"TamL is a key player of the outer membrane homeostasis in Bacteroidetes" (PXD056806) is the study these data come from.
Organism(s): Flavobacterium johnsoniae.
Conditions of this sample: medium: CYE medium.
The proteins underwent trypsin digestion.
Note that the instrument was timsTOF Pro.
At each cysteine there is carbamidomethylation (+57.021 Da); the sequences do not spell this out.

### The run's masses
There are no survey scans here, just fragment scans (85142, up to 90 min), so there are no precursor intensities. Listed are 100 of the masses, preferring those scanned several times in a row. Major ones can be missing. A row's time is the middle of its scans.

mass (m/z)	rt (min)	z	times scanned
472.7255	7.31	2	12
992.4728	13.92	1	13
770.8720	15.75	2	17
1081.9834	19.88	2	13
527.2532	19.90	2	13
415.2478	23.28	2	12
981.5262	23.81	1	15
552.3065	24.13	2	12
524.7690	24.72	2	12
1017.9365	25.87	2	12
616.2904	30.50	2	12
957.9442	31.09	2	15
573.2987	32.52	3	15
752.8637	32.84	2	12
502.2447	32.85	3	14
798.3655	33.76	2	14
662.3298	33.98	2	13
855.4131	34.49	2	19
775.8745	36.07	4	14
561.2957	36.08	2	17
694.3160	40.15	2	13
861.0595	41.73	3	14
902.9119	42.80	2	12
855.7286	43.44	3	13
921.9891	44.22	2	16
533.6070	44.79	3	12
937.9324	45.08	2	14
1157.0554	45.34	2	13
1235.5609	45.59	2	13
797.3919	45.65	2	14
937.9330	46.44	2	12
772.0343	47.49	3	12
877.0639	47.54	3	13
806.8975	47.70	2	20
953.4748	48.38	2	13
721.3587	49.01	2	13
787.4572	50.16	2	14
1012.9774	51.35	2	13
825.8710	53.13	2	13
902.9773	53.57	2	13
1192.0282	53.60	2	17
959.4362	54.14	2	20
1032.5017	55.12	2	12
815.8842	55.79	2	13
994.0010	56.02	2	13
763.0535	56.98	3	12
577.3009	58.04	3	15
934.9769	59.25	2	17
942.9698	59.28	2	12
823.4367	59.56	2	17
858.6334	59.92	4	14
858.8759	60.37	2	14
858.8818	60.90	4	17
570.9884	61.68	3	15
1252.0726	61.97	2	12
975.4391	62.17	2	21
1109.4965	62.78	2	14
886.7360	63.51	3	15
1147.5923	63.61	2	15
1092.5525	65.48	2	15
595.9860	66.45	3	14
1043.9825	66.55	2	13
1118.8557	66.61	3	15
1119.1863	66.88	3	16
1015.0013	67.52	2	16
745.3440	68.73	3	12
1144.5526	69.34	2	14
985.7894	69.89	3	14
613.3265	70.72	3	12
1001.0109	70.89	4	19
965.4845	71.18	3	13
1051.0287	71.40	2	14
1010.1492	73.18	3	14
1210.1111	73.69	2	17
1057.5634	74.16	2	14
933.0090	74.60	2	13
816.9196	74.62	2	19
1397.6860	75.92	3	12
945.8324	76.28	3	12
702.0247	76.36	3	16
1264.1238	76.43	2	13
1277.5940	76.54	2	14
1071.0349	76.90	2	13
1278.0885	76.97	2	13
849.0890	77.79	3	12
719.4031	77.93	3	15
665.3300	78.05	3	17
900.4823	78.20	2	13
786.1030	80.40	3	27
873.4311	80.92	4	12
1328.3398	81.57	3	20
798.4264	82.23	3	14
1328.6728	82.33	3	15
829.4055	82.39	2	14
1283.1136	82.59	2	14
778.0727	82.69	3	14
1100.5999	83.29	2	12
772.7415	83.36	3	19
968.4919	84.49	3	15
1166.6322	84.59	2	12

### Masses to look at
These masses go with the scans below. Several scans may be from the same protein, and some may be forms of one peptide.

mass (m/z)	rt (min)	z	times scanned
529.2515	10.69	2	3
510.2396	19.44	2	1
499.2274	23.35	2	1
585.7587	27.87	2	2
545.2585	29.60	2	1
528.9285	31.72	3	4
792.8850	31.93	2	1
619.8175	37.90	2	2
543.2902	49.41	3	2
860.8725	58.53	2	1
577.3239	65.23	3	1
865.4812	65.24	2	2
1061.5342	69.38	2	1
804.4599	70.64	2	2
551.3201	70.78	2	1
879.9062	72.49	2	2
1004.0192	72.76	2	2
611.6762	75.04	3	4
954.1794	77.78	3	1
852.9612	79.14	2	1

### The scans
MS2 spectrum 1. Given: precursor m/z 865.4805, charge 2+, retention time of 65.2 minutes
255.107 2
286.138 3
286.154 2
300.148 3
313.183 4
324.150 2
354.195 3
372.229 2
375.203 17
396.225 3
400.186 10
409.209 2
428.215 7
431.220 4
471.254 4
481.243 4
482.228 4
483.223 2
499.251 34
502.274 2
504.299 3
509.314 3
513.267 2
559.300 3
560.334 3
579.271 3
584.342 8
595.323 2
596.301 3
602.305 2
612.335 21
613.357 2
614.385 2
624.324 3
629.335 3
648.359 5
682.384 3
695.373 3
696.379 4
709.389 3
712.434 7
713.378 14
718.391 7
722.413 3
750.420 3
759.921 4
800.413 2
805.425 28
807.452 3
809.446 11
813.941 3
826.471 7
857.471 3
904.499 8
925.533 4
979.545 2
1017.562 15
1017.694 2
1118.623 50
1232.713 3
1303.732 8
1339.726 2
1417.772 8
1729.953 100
Likeliest peptide: NVVDAITLVSASGKPMK
Match probability: 99%
From: Isoleucine--tRNA ligase (ileS, A5FM29)
Assignments: 286.14 int(VDA), 313.18 b3, 375.20 y3, 428.22 b4, 471.25 a5, 481.24 b5-H2O, 482.23 b5-NH3, 499.25 b5, 584.34 a6, 612.34 b6, 629.34 y6-H2O, 695.37 b7-H2O, 709.39 y14++, 713.38 b7, 718.39 y7, 750.42 y15-NH3++, 805.43 y8, 809.45 b8-NH3, 826.47 b8, 904.50 y9, 925.53 b9, 1017.56 y10, 1118.62 y11, 1417.77 y14, 1729.95 precursor

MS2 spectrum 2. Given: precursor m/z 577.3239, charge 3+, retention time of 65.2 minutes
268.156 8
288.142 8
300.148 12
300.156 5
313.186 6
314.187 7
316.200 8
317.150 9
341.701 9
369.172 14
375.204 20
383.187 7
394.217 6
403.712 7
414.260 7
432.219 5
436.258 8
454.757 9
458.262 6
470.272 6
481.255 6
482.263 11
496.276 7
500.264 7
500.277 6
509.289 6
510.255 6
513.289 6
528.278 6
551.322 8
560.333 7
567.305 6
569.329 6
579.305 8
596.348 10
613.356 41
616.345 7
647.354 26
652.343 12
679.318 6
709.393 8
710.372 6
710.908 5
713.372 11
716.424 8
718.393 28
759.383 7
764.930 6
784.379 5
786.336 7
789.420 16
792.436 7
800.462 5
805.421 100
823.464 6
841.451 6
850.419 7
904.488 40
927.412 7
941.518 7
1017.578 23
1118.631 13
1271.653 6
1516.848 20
The same neutral mass as scan 1, in a different charge state and at about the same time. The peaks in common include that scan's b7, y3, y7, y8, y9, y10, y11 and y14++.
Likeliest peptide: NVVDAITLVSASGKPMK
Match probability: 99%
From: Isoleucine--tRNA ligase (ileS, A5FM29)
Assignments: 300.16 int(DAI), 313.19 b3, 375.20 y3, 394.22 y8-H2O++, 500.28 y10-H2O++, 509.29 y10++, 560.33 y5, 616.35 y12++, 647.35 y6, 709.39 y14++, 713.37 b7, 718.39 y7, 792.44 b16++, 805.42 y8, 904.49 y9, 1017.58 y10, 1118.63 y11, 1516.85 y15

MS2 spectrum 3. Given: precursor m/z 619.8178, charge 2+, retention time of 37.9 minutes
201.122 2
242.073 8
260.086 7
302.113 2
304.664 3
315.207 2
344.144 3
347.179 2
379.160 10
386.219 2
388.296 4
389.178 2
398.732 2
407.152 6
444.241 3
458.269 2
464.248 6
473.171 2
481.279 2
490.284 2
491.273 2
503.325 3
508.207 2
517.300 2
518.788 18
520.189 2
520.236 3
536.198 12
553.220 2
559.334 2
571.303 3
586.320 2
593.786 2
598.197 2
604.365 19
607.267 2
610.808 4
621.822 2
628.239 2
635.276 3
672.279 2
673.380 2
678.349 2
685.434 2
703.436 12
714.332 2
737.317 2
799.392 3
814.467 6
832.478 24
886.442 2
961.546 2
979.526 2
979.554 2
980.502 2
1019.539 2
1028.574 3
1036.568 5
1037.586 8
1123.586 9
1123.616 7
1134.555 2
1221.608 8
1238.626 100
Likeliest peptide: DSGFEVTDKIK
Match probability: 99%
From: Isoleucine--tRNA ligase (ileS, A5FM29)
Assignments: 201.12 int(VT), 242.07 b3-H2O, 260.09 b3, 379.16 a4, 388.30 y3, 407.15 b4, 481.28 y8-H2O++, 490.28 y8++, 503.33 y4, 508.21 a5, 518.79 y9++, 536.20 b5, 604.37 y5, 610.81 precursor-H2O++, 635.28 b6, 685.43 y6-H2O, 703.44 y6, 814.47 y7-H2O, 832.48 y7, 961.55 y8-H2O, 979.55 y8, 1019.54 y9-NH3, 1036.57 y9, 1123.59 y10, 1238.63 precursor

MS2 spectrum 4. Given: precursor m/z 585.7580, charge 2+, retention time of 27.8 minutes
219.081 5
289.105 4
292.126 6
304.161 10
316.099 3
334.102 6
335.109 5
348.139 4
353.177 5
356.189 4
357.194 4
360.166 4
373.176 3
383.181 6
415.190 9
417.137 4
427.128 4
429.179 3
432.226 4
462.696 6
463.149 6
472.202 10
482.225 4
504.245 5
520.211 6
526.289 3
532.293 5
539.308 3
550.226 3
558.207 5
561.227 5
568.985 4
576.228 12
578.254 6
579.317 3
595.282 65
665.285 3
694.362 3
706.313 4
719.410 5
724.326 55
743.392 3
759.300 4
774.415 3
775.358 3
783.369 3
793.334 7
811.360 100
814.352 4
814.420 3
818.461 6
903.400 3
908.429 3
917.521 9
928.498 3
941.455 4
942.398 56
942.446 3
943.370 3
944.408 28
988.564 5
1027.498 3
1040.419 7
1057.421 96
Likeliest peptide: IDMSEYQER
Match probability: 99%
From: Chaperone protein ClpB (clpB, A5FED1)
Assignments: 219.08 int(MS), 304.16 y2, 360.17 b3, 415.19 y3-NH3, 429.18 b4-H2O, 432.23 y3, 462.70 y7-H2O++, 463.15 int(DMSE), 520.21 y8-H2O++, 576.23 b5, 578.25 y4-NH3, 595.28 y4, 706.31 y5-H2O, 724.33 y5, 793.33 y6-H2O, 811.36 y6, 942.40 y7, 1057.42 y8

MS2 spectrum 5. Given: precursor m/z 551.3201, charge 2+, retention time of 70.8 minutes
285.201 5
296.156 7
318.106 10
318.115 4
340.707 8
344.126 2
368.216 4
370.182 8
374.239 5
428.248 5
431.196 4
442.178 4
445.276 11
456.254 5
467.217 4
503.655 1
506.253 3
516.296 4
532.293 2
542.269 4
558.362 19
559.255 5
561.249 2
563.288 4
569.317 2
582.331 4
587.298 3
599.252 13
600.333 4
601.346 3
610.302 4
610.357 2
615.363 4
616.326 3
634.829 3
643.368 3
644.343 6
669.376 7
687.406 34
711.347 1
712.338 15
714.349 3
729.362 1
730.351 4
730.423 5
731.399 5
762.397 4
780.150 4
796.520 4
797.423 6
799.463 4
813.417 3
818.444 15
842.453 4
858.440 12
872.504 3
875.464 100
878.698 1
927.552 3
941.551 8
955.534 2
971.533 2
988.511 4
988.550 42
Likeliest peptide: ILGMELANLK
Match probability: 99%
From: Chaperone protein ClpB (clpB, A5FED1)
Assignments: 374.24 y3, 428.25 y4-NH3, 431.20 int(LGME), 445.28 y4, 558.36 y5, 687.41 y6, 818.44 y7, 858.44 y8-NH3, 875.46 y8, 955.53 b9, 971.53 y9-NH3, 988.55 y9

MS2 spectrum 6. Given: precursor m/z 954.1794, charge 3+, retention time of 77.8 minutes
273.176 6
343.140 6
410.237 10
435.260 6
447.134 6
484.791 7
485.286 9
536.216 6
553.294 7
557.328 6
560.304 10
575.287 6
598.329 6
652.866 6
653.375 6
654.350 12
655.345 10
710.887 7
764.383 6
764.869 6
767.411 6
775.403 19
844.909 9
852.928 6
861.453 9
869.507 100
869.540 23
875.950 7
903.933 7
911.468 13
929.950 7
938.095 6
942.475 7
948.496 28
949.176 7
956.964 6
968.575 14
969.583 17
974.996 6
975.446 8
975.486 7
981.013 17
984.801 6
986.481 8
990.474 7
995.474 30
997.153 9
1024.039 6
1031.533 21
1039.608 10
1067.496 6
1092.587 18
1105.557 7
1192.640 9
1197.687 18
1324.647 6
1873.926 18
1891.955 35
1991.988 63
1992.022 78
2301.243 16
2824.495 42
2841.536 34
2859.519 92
Likeliest peptide: EAKPEVPPMLVLDENGTAVPLVDLQGK selected as M+1
Match probability: 90%
From: Isoleucine--tRNA ligase (ileS, A5FM29)
Assignments: 435.26 y8++, 484.79 y9++, 560.30 y5, 652.87 b12++, 654.35 b6, 869.51 y8, 875.95 y17-NH3++, 968.58 y9, 969.58 y9 M+1, 1039.61 y10, 1092.59 b10, 1197.69 y12, 1873.93 b18-H2O, 1891.96 b18, 2859.52 precursor

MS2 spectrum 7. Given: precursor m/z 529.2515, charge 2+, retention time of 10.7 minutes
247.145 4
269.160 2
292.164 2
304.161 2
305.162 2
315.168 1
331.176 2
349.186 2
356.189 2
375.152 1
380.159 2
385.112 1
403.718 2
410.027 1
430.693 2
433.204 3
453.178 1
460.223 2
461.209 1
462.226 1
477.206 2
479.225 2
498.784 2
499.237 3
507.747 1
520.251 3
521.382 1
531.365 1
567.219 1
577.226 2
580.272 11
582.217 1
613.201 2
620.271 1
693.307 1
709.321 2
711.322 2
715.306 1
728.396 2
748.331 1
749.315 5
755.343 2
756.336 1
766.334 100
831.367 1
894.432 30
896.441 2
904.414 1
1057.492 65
Likeliest peptide: YKGEFEER
Match probability: 99%
From: Chaperone protein ClpB (clpB, A5FED1)
Assignments: 292.16 b2, 304.16 y2, 315.17 int(KGE), 331.18 b3-H2O, 349.19 b3, 433.20 y3, 460.22 b4-H2O, 461.21 b4-NH3, 520.25 precursor-H2O++, 580.27 y4, 709.32 y5, 748.33 y6-H2O, 749.32 y6-NH3, 766.33 y6, 894.43 y7, 1057.49 precursor

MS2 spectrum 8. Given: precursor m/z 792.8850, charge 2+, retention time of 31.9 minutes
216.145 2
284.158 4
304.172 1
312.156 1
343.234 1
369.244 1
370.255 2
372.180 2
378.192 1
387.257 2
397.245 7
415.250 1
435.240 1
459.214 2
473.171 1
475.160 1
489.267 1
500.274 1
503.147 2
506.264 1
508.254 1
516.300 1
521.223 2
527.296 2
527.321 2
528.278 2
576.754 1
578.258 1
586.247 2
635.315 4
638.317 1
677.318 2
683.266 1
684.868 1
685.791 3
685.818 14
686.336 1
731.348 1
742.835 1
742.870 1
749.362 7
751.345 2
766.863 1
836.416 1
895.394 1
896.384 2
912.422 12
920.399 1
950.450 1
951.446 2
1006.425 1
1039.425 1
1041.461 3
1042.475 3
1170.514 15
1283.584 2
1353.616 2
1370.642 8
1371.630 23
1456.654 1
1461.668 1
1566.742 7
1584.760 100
Likeliest peptide: TISIEEYNEACKK
Match probability: 99%
From: Isoleucine--tRNA ligase (ileS, A5FM29)
Assignments: 284.16 b3-H2O, 372.18 int(IEE), 397.25 b4-H2O, 415.25 b4, 435.24 y3, 475.16 int(NEAC), 576.75 y9-H2O++, 635.32 y5, 685.82 y11++, 731.35 y6-H2O, 749.36 y6, 836.42 b7, 895.39 y7-NH3, 912.42 y7, 950.45 b8, 1041.46 y8, 1170.51 y9, 1283.58 y10, 1353.62 y11-NH3, 1370.64 y11, 1584.76 precursor

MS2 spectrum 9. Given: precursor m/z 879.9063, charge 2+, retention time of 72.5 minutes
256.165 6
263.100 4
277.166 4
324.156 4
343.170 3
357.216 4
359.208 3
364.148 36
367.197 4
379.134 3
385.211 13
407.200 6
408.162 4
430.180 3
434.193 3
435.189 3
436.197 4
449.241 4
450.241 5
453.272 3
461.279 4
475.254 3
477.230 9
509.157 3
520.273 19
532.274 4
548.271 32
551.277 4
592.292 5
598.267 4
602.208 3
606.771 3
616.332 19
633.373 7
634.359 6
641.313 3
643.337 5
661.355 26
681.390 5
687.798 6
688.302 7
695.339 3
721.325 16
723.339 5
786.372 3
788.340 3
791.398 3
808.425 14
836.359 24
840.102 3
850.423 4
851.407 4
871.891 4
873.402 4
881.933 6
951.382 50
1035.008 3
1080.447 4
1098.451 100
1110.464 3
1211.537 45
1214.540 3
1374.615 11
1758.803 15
Likeliest peptide: ALAEYLFDDENAMTR
Match probability: 99%
From: Chaperone protein ClpB (clpB, A5FED1)
Assignments: 256.17 b3, 263.10 int(FD), 364.15 int(AEY), 367.20 b4-H2O, 385.21 b4, 407.20 y3, 477.23 int(LAEY), 520.27 a5, 548.27 b5, 592.29 y5, 643.34 b6-H2O, 661.36 b6, 687.80 y11++, 688.30 y11++ M+1, 721.33 y6, 808.43 b7, 836.36 y7, 951.38 y8, 1080.45 y9-H2O, 1098.45 y9, 1211.54 y10, 1374.62 y11, 1758.80 precursor

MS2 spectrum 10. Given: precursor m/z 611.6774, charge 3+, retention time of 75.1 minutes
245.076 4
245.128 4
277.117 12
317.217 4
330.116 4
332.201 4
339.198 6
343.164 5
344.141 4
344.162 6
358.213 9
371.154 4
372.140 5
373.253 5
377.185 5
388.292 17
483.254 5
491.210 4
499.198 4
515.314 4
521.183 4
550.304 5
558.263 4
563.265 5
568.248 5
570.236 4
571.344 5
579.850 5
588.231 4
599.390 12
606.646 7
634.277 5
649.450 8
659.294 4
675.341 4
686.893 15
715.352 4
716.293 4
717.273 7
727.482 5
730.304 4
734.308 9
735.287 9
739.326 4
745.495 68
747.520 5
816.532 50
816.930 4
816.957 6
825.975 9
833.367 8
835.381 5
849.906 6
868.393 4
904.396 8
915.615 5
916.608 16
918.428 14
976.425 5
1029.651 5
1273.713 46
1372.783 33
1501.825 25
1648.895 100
Likeliest peptide: AIFEVDENVAPFILKK
Match probability: 99%
From: Chaperone protein ClpB (clpB, A5FED1)
Assignments: 245.08 int(DE), 245.13 int(PF), 277.12 int(FE), 332.20 b3, 343.16 int(ENV), 358.21 int(PFI), 373.25 y6++, 388.29 y3, 550.30 y14+++, 571.34 y10-NH3++, 579.85 y10++, 599.39 int(PFILK), 675.34 b6, 686.89 y12++, 745.50 y6, 816.53 y7, 915.62 y8, 918.43 b8, 1029.65 y9, 1273.71 y11, 1372.78 y12, 1501.83 y13, 1648.90 y14

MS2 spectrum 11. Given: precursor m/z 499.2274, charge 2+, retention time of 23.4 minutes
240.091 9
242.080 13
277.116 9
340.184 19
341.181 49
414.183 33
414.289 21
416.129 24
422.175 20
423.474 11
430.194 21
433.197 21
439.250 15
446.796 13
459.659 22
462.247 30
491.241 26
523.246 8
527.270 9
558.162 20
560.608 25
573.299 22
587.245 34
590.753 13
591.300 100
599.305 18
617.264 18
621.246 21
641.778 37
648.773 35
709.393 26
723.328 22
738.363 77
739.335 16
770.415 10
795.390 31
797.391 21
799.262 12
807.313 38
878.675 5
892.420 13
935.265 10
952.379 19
Compared with scan 3, the neutral mass is about 241.18 Da lighter. Shifted by that mass: that scan's y6 to 462.25 (y4 here), y7 to 591.30 (y5 here), y8 to 738.36 (y6 here), y9 to 795.39 (y7 here).
Likeliest peptide: DSGFEVTDK
Match probability: 99%
From: Isoleucine--tRNA ligase (ileS, A5FM29)
Assignments: 242.08 b3-H2O, 433.20 y8-NH3++, 462.25 y4, 573.30 y5-H2O, 591.30 y5, 617.26 b6-H2O, 738.36 y6, 795.39 y7

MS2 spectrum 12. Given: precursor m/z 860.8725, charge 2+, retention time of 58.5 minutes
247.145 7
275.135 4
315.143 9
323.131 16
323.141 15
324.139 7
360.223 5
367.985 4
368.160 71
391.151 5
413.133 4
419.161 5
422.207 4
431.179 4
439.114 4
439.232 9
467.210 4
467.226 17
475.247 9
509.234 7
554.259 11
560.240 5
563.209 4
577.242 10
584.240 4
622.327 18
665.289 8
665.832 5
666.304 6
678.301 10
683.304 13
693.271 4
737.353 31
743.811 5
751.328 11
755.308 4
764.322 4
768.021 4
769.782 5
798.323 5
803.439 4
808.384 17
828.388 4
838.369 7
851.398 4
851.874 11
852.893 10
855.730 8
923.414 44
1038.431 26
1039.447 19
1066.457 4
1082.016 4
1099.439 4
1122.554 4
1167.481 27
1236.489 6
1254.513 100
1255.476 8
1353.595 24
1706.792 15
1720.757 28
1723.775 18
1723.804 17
Likeliest peptide: GYFVSEDDADFDNVK
Match probability: 99%
From: Isoleucine--tRNA ligase (ileS, A5FM29)
Assignments: 247.15 int(FV), 360.22 y3, 368.16 b3, 431.18 int(VSED), 439.23 a4, 467.23 b4, 475.25 y4, 554.26 b5, 584.24 y10++, 622.33 y5, 665.29 b6-H2O, 683.30 b6, 737.35 y6, 798.32 b7, 808.38 y7, 851.87 precursor-H2O++, 923.41 y8, 1038.43 y9, 1099.44 b10, 1167.48 y10, 1236.49 y11-H2O, 1254.51 y11, 1353.60 y12

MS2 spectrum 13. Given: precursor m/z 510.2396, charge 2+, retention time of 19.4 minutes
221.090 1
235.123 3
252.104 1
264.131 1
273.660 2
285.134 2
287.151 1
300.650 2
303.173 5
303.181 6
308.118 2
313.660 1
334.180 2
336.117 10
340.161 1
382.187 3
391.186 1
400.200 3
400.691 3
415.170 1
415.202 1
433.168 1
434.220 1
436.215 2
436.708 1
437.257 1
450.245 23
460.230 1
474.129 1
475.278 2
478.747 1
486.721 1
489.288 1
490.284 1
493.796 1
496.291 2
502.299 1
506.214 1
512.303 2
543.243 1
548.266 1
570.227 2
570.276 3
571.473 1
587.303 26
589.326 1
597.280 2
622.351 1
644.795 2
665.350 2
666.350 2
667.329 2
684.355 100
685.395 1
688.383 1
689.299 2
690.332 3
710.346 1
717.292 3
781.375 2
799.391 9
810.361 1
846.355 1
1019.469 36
Likeliest peptide: GYDPHFGAR
Match probability: 99%
From: Chaperone protein ClpB (clpB, A5FED1)
Assignments: 221.09 b2, 285.13 int(HF), 303.18 y3, 336.12 b3, 382.19 int(PHF), 391.19 y7-H2O++, 400.20 y7++, 433.17 b4, 450.25 y4, 570.23 b5, 570.28 y5-NH3, 587.30 y5, 667.33 y6-NH3, 684.36 y6, 689.30 a6, 717.29 b6, 781.38 y7-H2O, 799.39 y7, 1019.47 precursor

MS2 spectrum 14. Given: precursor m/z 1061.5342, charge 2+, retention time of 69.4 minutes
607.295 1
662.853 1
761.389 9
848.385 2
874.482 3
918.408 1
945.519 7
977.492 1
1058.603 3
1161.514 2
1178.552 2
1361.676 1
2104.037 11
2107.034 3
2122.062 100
Likeliest peptide: GIGYNTNQSEIAIGSGGWLGK
Match probability: 45%
Next best: GIGYNTNQSEIAIGSGGWIGK - 45%
From: Rod shape determining protein RodA (SAMN05444388_101488, A0A1M5GN81)
Assignments, assuming the first: 848.39 b8, 874.48 y9, 945.52 y10, 1058.60 y11, 1361.68 b13, 2122.06 precursor

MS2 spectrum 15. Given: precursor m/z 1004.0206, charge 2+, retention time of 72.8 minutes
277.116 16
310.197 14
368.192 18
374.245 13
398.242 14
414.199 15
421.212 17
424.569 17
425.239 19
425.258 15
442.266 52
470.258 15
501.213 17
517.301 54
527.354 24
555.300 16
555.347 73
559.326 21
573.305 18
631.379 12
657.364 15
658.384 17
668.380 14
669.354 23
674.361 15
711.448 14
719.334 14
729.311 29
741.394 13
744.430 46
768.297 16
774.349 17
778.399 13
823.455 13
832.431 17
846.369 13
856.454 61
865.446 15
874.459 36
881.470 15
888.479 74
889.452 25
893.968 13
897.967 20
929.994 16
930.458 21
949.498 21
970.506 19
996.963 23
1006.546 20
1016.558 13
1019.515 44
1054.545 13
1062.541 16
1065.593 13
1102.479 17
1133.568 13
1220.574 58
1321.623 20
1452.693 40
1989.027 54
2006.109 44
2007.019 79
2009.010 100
Likeliest peptide: NTIIIMTSNMGSNIIQEK
Match probability: 99%
From: Chaperone protein ClpB (clpB, A5FED1)
Assignments: 425.24 b4-NH3, 442.27 b4, 517.30 y4, 527.35 a5, 555.35 b5, 668.38 b6-H2O, 669.35 b6-NH3, 744.43 y6, 856.45 b8-H2O, 874.46 b8, 888.48 y8, 970.51 b9-H2O, 1019.52 y9, 1133.57 y10, 1220.57 y11, 1321.62 y12, 1452.69 y13, 2007.02 precursor

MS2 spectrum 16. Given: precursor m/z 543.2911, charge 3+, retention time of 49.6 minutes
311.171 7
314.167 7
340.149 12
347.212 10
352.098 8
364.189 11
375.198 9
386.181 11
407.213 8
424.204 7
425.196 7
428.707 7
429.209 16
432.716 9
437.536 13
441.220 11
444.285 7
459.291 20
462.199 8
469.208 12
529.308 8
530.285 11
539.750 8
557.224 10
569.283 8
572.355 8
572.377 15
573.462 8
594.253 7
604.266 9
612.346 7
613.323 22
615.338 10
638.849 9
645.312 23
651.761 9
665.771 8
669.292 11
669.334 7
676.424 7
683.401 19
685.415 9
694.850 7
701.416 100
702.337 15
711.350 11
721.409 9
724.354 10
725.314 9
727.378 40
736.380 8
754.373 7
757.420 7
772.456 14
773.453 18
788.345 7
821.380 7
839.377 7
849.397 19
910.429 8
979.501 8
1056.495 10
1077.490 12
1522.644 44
Likeliest peptide: DANKALNEAEIIAQK
Match probability: 99%
From: Chaperone protein ClpB (clpB, A5FED1)
Assignments: 364.19 b7++, 428.71 b8++, 429.21 b4, 459.29 y4, 572.38 y5, 613.32 b6, 683.40 y6-H2O, 701.42 y6, 721.41 y13++, 727.38 b7, 772.46 y7, 839.38 b8-NH3, 910.43 b9-NH3, 1056.50 b10

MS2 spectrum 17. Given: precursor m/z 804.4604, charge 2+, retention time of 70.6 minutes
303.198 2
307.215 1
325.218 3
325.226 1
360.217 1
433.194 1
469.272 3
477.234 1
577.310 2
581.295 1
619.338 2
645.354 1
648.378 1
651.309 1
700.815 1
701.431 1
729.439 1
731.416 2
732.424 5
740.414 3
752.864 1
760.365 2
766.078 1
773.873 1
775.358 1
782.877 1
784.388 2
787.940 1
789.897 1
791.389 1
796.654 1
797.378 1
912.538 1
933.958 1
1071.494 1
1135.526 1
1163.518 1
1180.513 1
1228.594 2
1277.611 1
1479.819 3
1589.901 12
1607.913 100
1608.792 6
Likeliest peptide: KPVGSFLFLGTTGVGK
Match probability: 90%
From: Chaperone protein ClpB (clpB, A5FED1)
Assignments: 303.20 y3, 307.22 b3-H2O, 325.23 b3, 469.27 b5, 619.34 y7, 701.43 a7, 729.44 b7, 731.42 b15++, 732.42 y8, 740.41 y15++, 1479.82 y15, 1607.91 precursor

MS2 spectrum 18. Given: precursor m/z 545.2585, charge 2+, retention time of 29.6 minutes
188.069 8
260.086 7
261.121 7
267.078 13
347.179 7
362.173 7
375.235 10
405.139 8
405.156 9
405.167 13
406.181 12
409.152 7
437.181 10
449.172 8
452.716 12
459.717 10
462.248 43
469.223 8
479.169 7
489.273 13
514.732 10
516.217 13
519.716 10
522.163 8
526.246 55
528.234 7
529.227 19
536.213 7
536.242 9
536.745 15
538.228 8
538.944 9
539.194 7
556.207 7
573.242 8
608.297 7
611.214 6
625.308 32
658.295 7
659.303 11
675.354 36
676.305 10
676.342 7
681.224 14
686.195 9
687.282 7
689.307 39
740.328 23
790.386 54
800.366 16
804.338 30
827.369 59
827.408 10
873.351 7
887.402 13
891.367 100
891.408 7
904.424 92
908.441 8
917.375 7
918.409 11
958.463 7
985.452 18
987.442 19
Likeliest peptide: NANDWNLSR
Match probability: 99%
From: Isoleucine--tRNA ligase (ileS, A5FM29)
Assignments: 375.24 y3, 452.72 y7++, 489.27 y4, 536.75 precursor-NH3++, 675.35 y5, 790.39 y6, 887.40 y7-NH3, 904.42 y7

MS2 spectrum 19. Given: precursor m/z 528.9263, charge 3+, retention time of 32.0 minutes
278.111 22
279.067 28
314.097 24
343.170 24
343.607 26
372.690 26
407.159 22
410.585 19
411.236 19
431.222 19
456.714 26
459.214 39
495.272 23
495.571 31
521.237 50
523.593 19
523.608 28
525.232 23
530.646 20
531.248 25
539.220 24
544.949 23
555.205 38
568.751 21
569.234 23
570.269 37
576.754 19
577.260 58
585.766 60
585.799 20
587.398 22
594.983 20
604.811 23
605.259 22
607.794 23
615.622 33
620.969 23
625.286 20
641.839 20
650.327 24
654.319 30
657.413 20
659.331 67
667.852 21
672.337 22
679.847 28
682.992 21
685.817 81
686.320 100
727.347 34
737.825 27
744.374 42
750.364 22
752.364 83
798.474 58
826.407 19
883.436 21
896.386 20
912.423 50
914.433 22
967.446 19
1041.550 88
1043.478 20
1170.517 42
The same neutral mass as scan 8, at another charge and at about the same time. Shared peaks include that scan's y7, y9 and y11++.
Likeliest peptide: TISIEEYNEACKK
Match probability: 90%
From: Isoleucine--tRNA ligase (ileS, A5FM29)
Assignments: 456.71 y7++, 521.24 y8++, 576.75 y9-H2O++, 585.77 y9++, 685.82 y11++, 686.32 y11++ M+1, 912.42 y7, 1170.52 y9

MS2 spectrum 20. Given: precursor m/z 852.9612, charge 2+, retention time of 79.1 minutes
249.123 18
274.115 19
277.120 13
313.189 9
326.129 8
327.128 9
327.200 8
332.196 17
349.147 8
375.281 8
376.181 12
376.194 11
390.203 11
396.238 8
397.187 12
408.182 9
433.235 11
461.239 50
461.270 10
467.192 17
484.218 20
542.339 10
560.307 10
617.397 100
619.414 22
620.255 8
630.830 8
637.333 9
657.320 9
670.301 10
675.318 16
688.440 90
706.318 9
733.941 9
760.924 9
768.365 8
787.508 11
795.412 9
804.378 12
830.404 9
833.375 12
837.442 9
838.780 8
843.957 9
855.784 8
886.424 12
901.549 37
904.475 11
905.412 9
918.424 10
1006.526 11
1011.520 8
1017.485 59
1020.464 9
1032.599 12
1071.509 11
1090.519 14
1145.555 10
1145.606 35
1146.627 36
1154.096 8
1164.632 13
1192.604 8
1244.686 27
Compared with scan 10, the neutral mass is about 128.10 Da lighter. Shared peaks include that scan's b3 and b8. Shifted by that mass: scan 10's y6 to 617.40 (y5 here), y7 to 688.44 (y6 here), y8 to 787.51 (y7 here), y9 to 901.55 (y8 here), y11 to 1145.61 (y10 here).
Likeliest peptide: AIFEVDENVAPFILK
Match probability: 99%
From: Chaperone protein ClpB (clpB, A5FED1)
Assignments: 249.12 int(FE-CO), 277.12 int(FE), 332.20 b3, 390.20 int(IFE), 461.24 b4, 560.31 b5, 617.40 y5, 657.32 b6-H2O, 688.44 y6, 787.51 y7, 804.38 b7, 843.96 precursor-H2O++, 901.55 y8, 918.42 b8, 1017.49 b9, 1071.51 b10-NH3, 1145.61 y10, 1244.69 y11

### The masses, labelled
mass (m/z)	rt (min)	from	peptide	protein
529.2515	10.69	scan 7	YKGEFEER	clpB
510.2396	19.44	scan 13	GYDPHFGAR	clpB
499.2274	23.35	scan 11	DSGFEVTDK	ileS
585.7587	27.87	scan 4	IDMSEYQER	clpB
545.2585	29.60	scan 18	NANDWNLSR	ileS
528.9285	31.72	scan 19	TISIEEYNEACKK	ileS
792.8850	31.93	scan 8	TISIEEYNEACKK	ileS
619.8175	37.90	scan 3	DSGFEVTDKIK	ileS
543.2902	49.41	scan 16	DANKALNEAEIIAQK	clpB
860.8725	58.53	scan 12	GYFVSEDDADFDNVK	ileS
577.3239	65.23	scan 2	NVVDAITLVSASGKPMK	ileS
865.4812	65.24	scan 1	NVVDAITLVSASGKPMK	ileS
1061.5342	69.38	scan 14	GIGYNTNQSEIAIGSGGWLGK (I or L uncertain)	Rod shape determining protein RodA (A0A1M5GN81)
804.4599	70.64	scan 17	KPVGSFLFLGTTGVGK	clpB
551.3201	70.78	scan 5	ILGMELANLK	clpB
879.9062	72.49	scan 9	ALAEYLFDDENAMTR	clpB
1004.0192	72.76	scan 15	NTIIIMTSNMGSNIIQEK	clpB
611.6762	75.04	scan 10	AIFEVDENVAPFILKK	clpB
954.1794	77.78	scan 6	EAKPEVPPMLVLDENGTAVPLVDLQGK selected as M+1	ileS
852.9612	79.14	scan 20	AIFEVDENVAPFILK	clpB

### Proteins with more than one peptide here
- Scans 1, 2, 3, 6, 8, 11, 12, 18 and 19: 7 peptides of Isoleucine--tRNA ligase (ileS, A5FM29). These scans cover residues 112-124, 287-301, 375-401, 507-515, 582-598 and 1069-1079 of its 1133 residues.
- Scans 4, 5, 7, 9, 10, 13, 15, 16, 17 and 20: 10 peptides of Chaperone protein ClpB (clpB, A5FED1). These scans cover residues 37-52, 84-98, 249-256, 438-447, 594-609, 615-638, 709-726 and 811-819 of its 867 residues.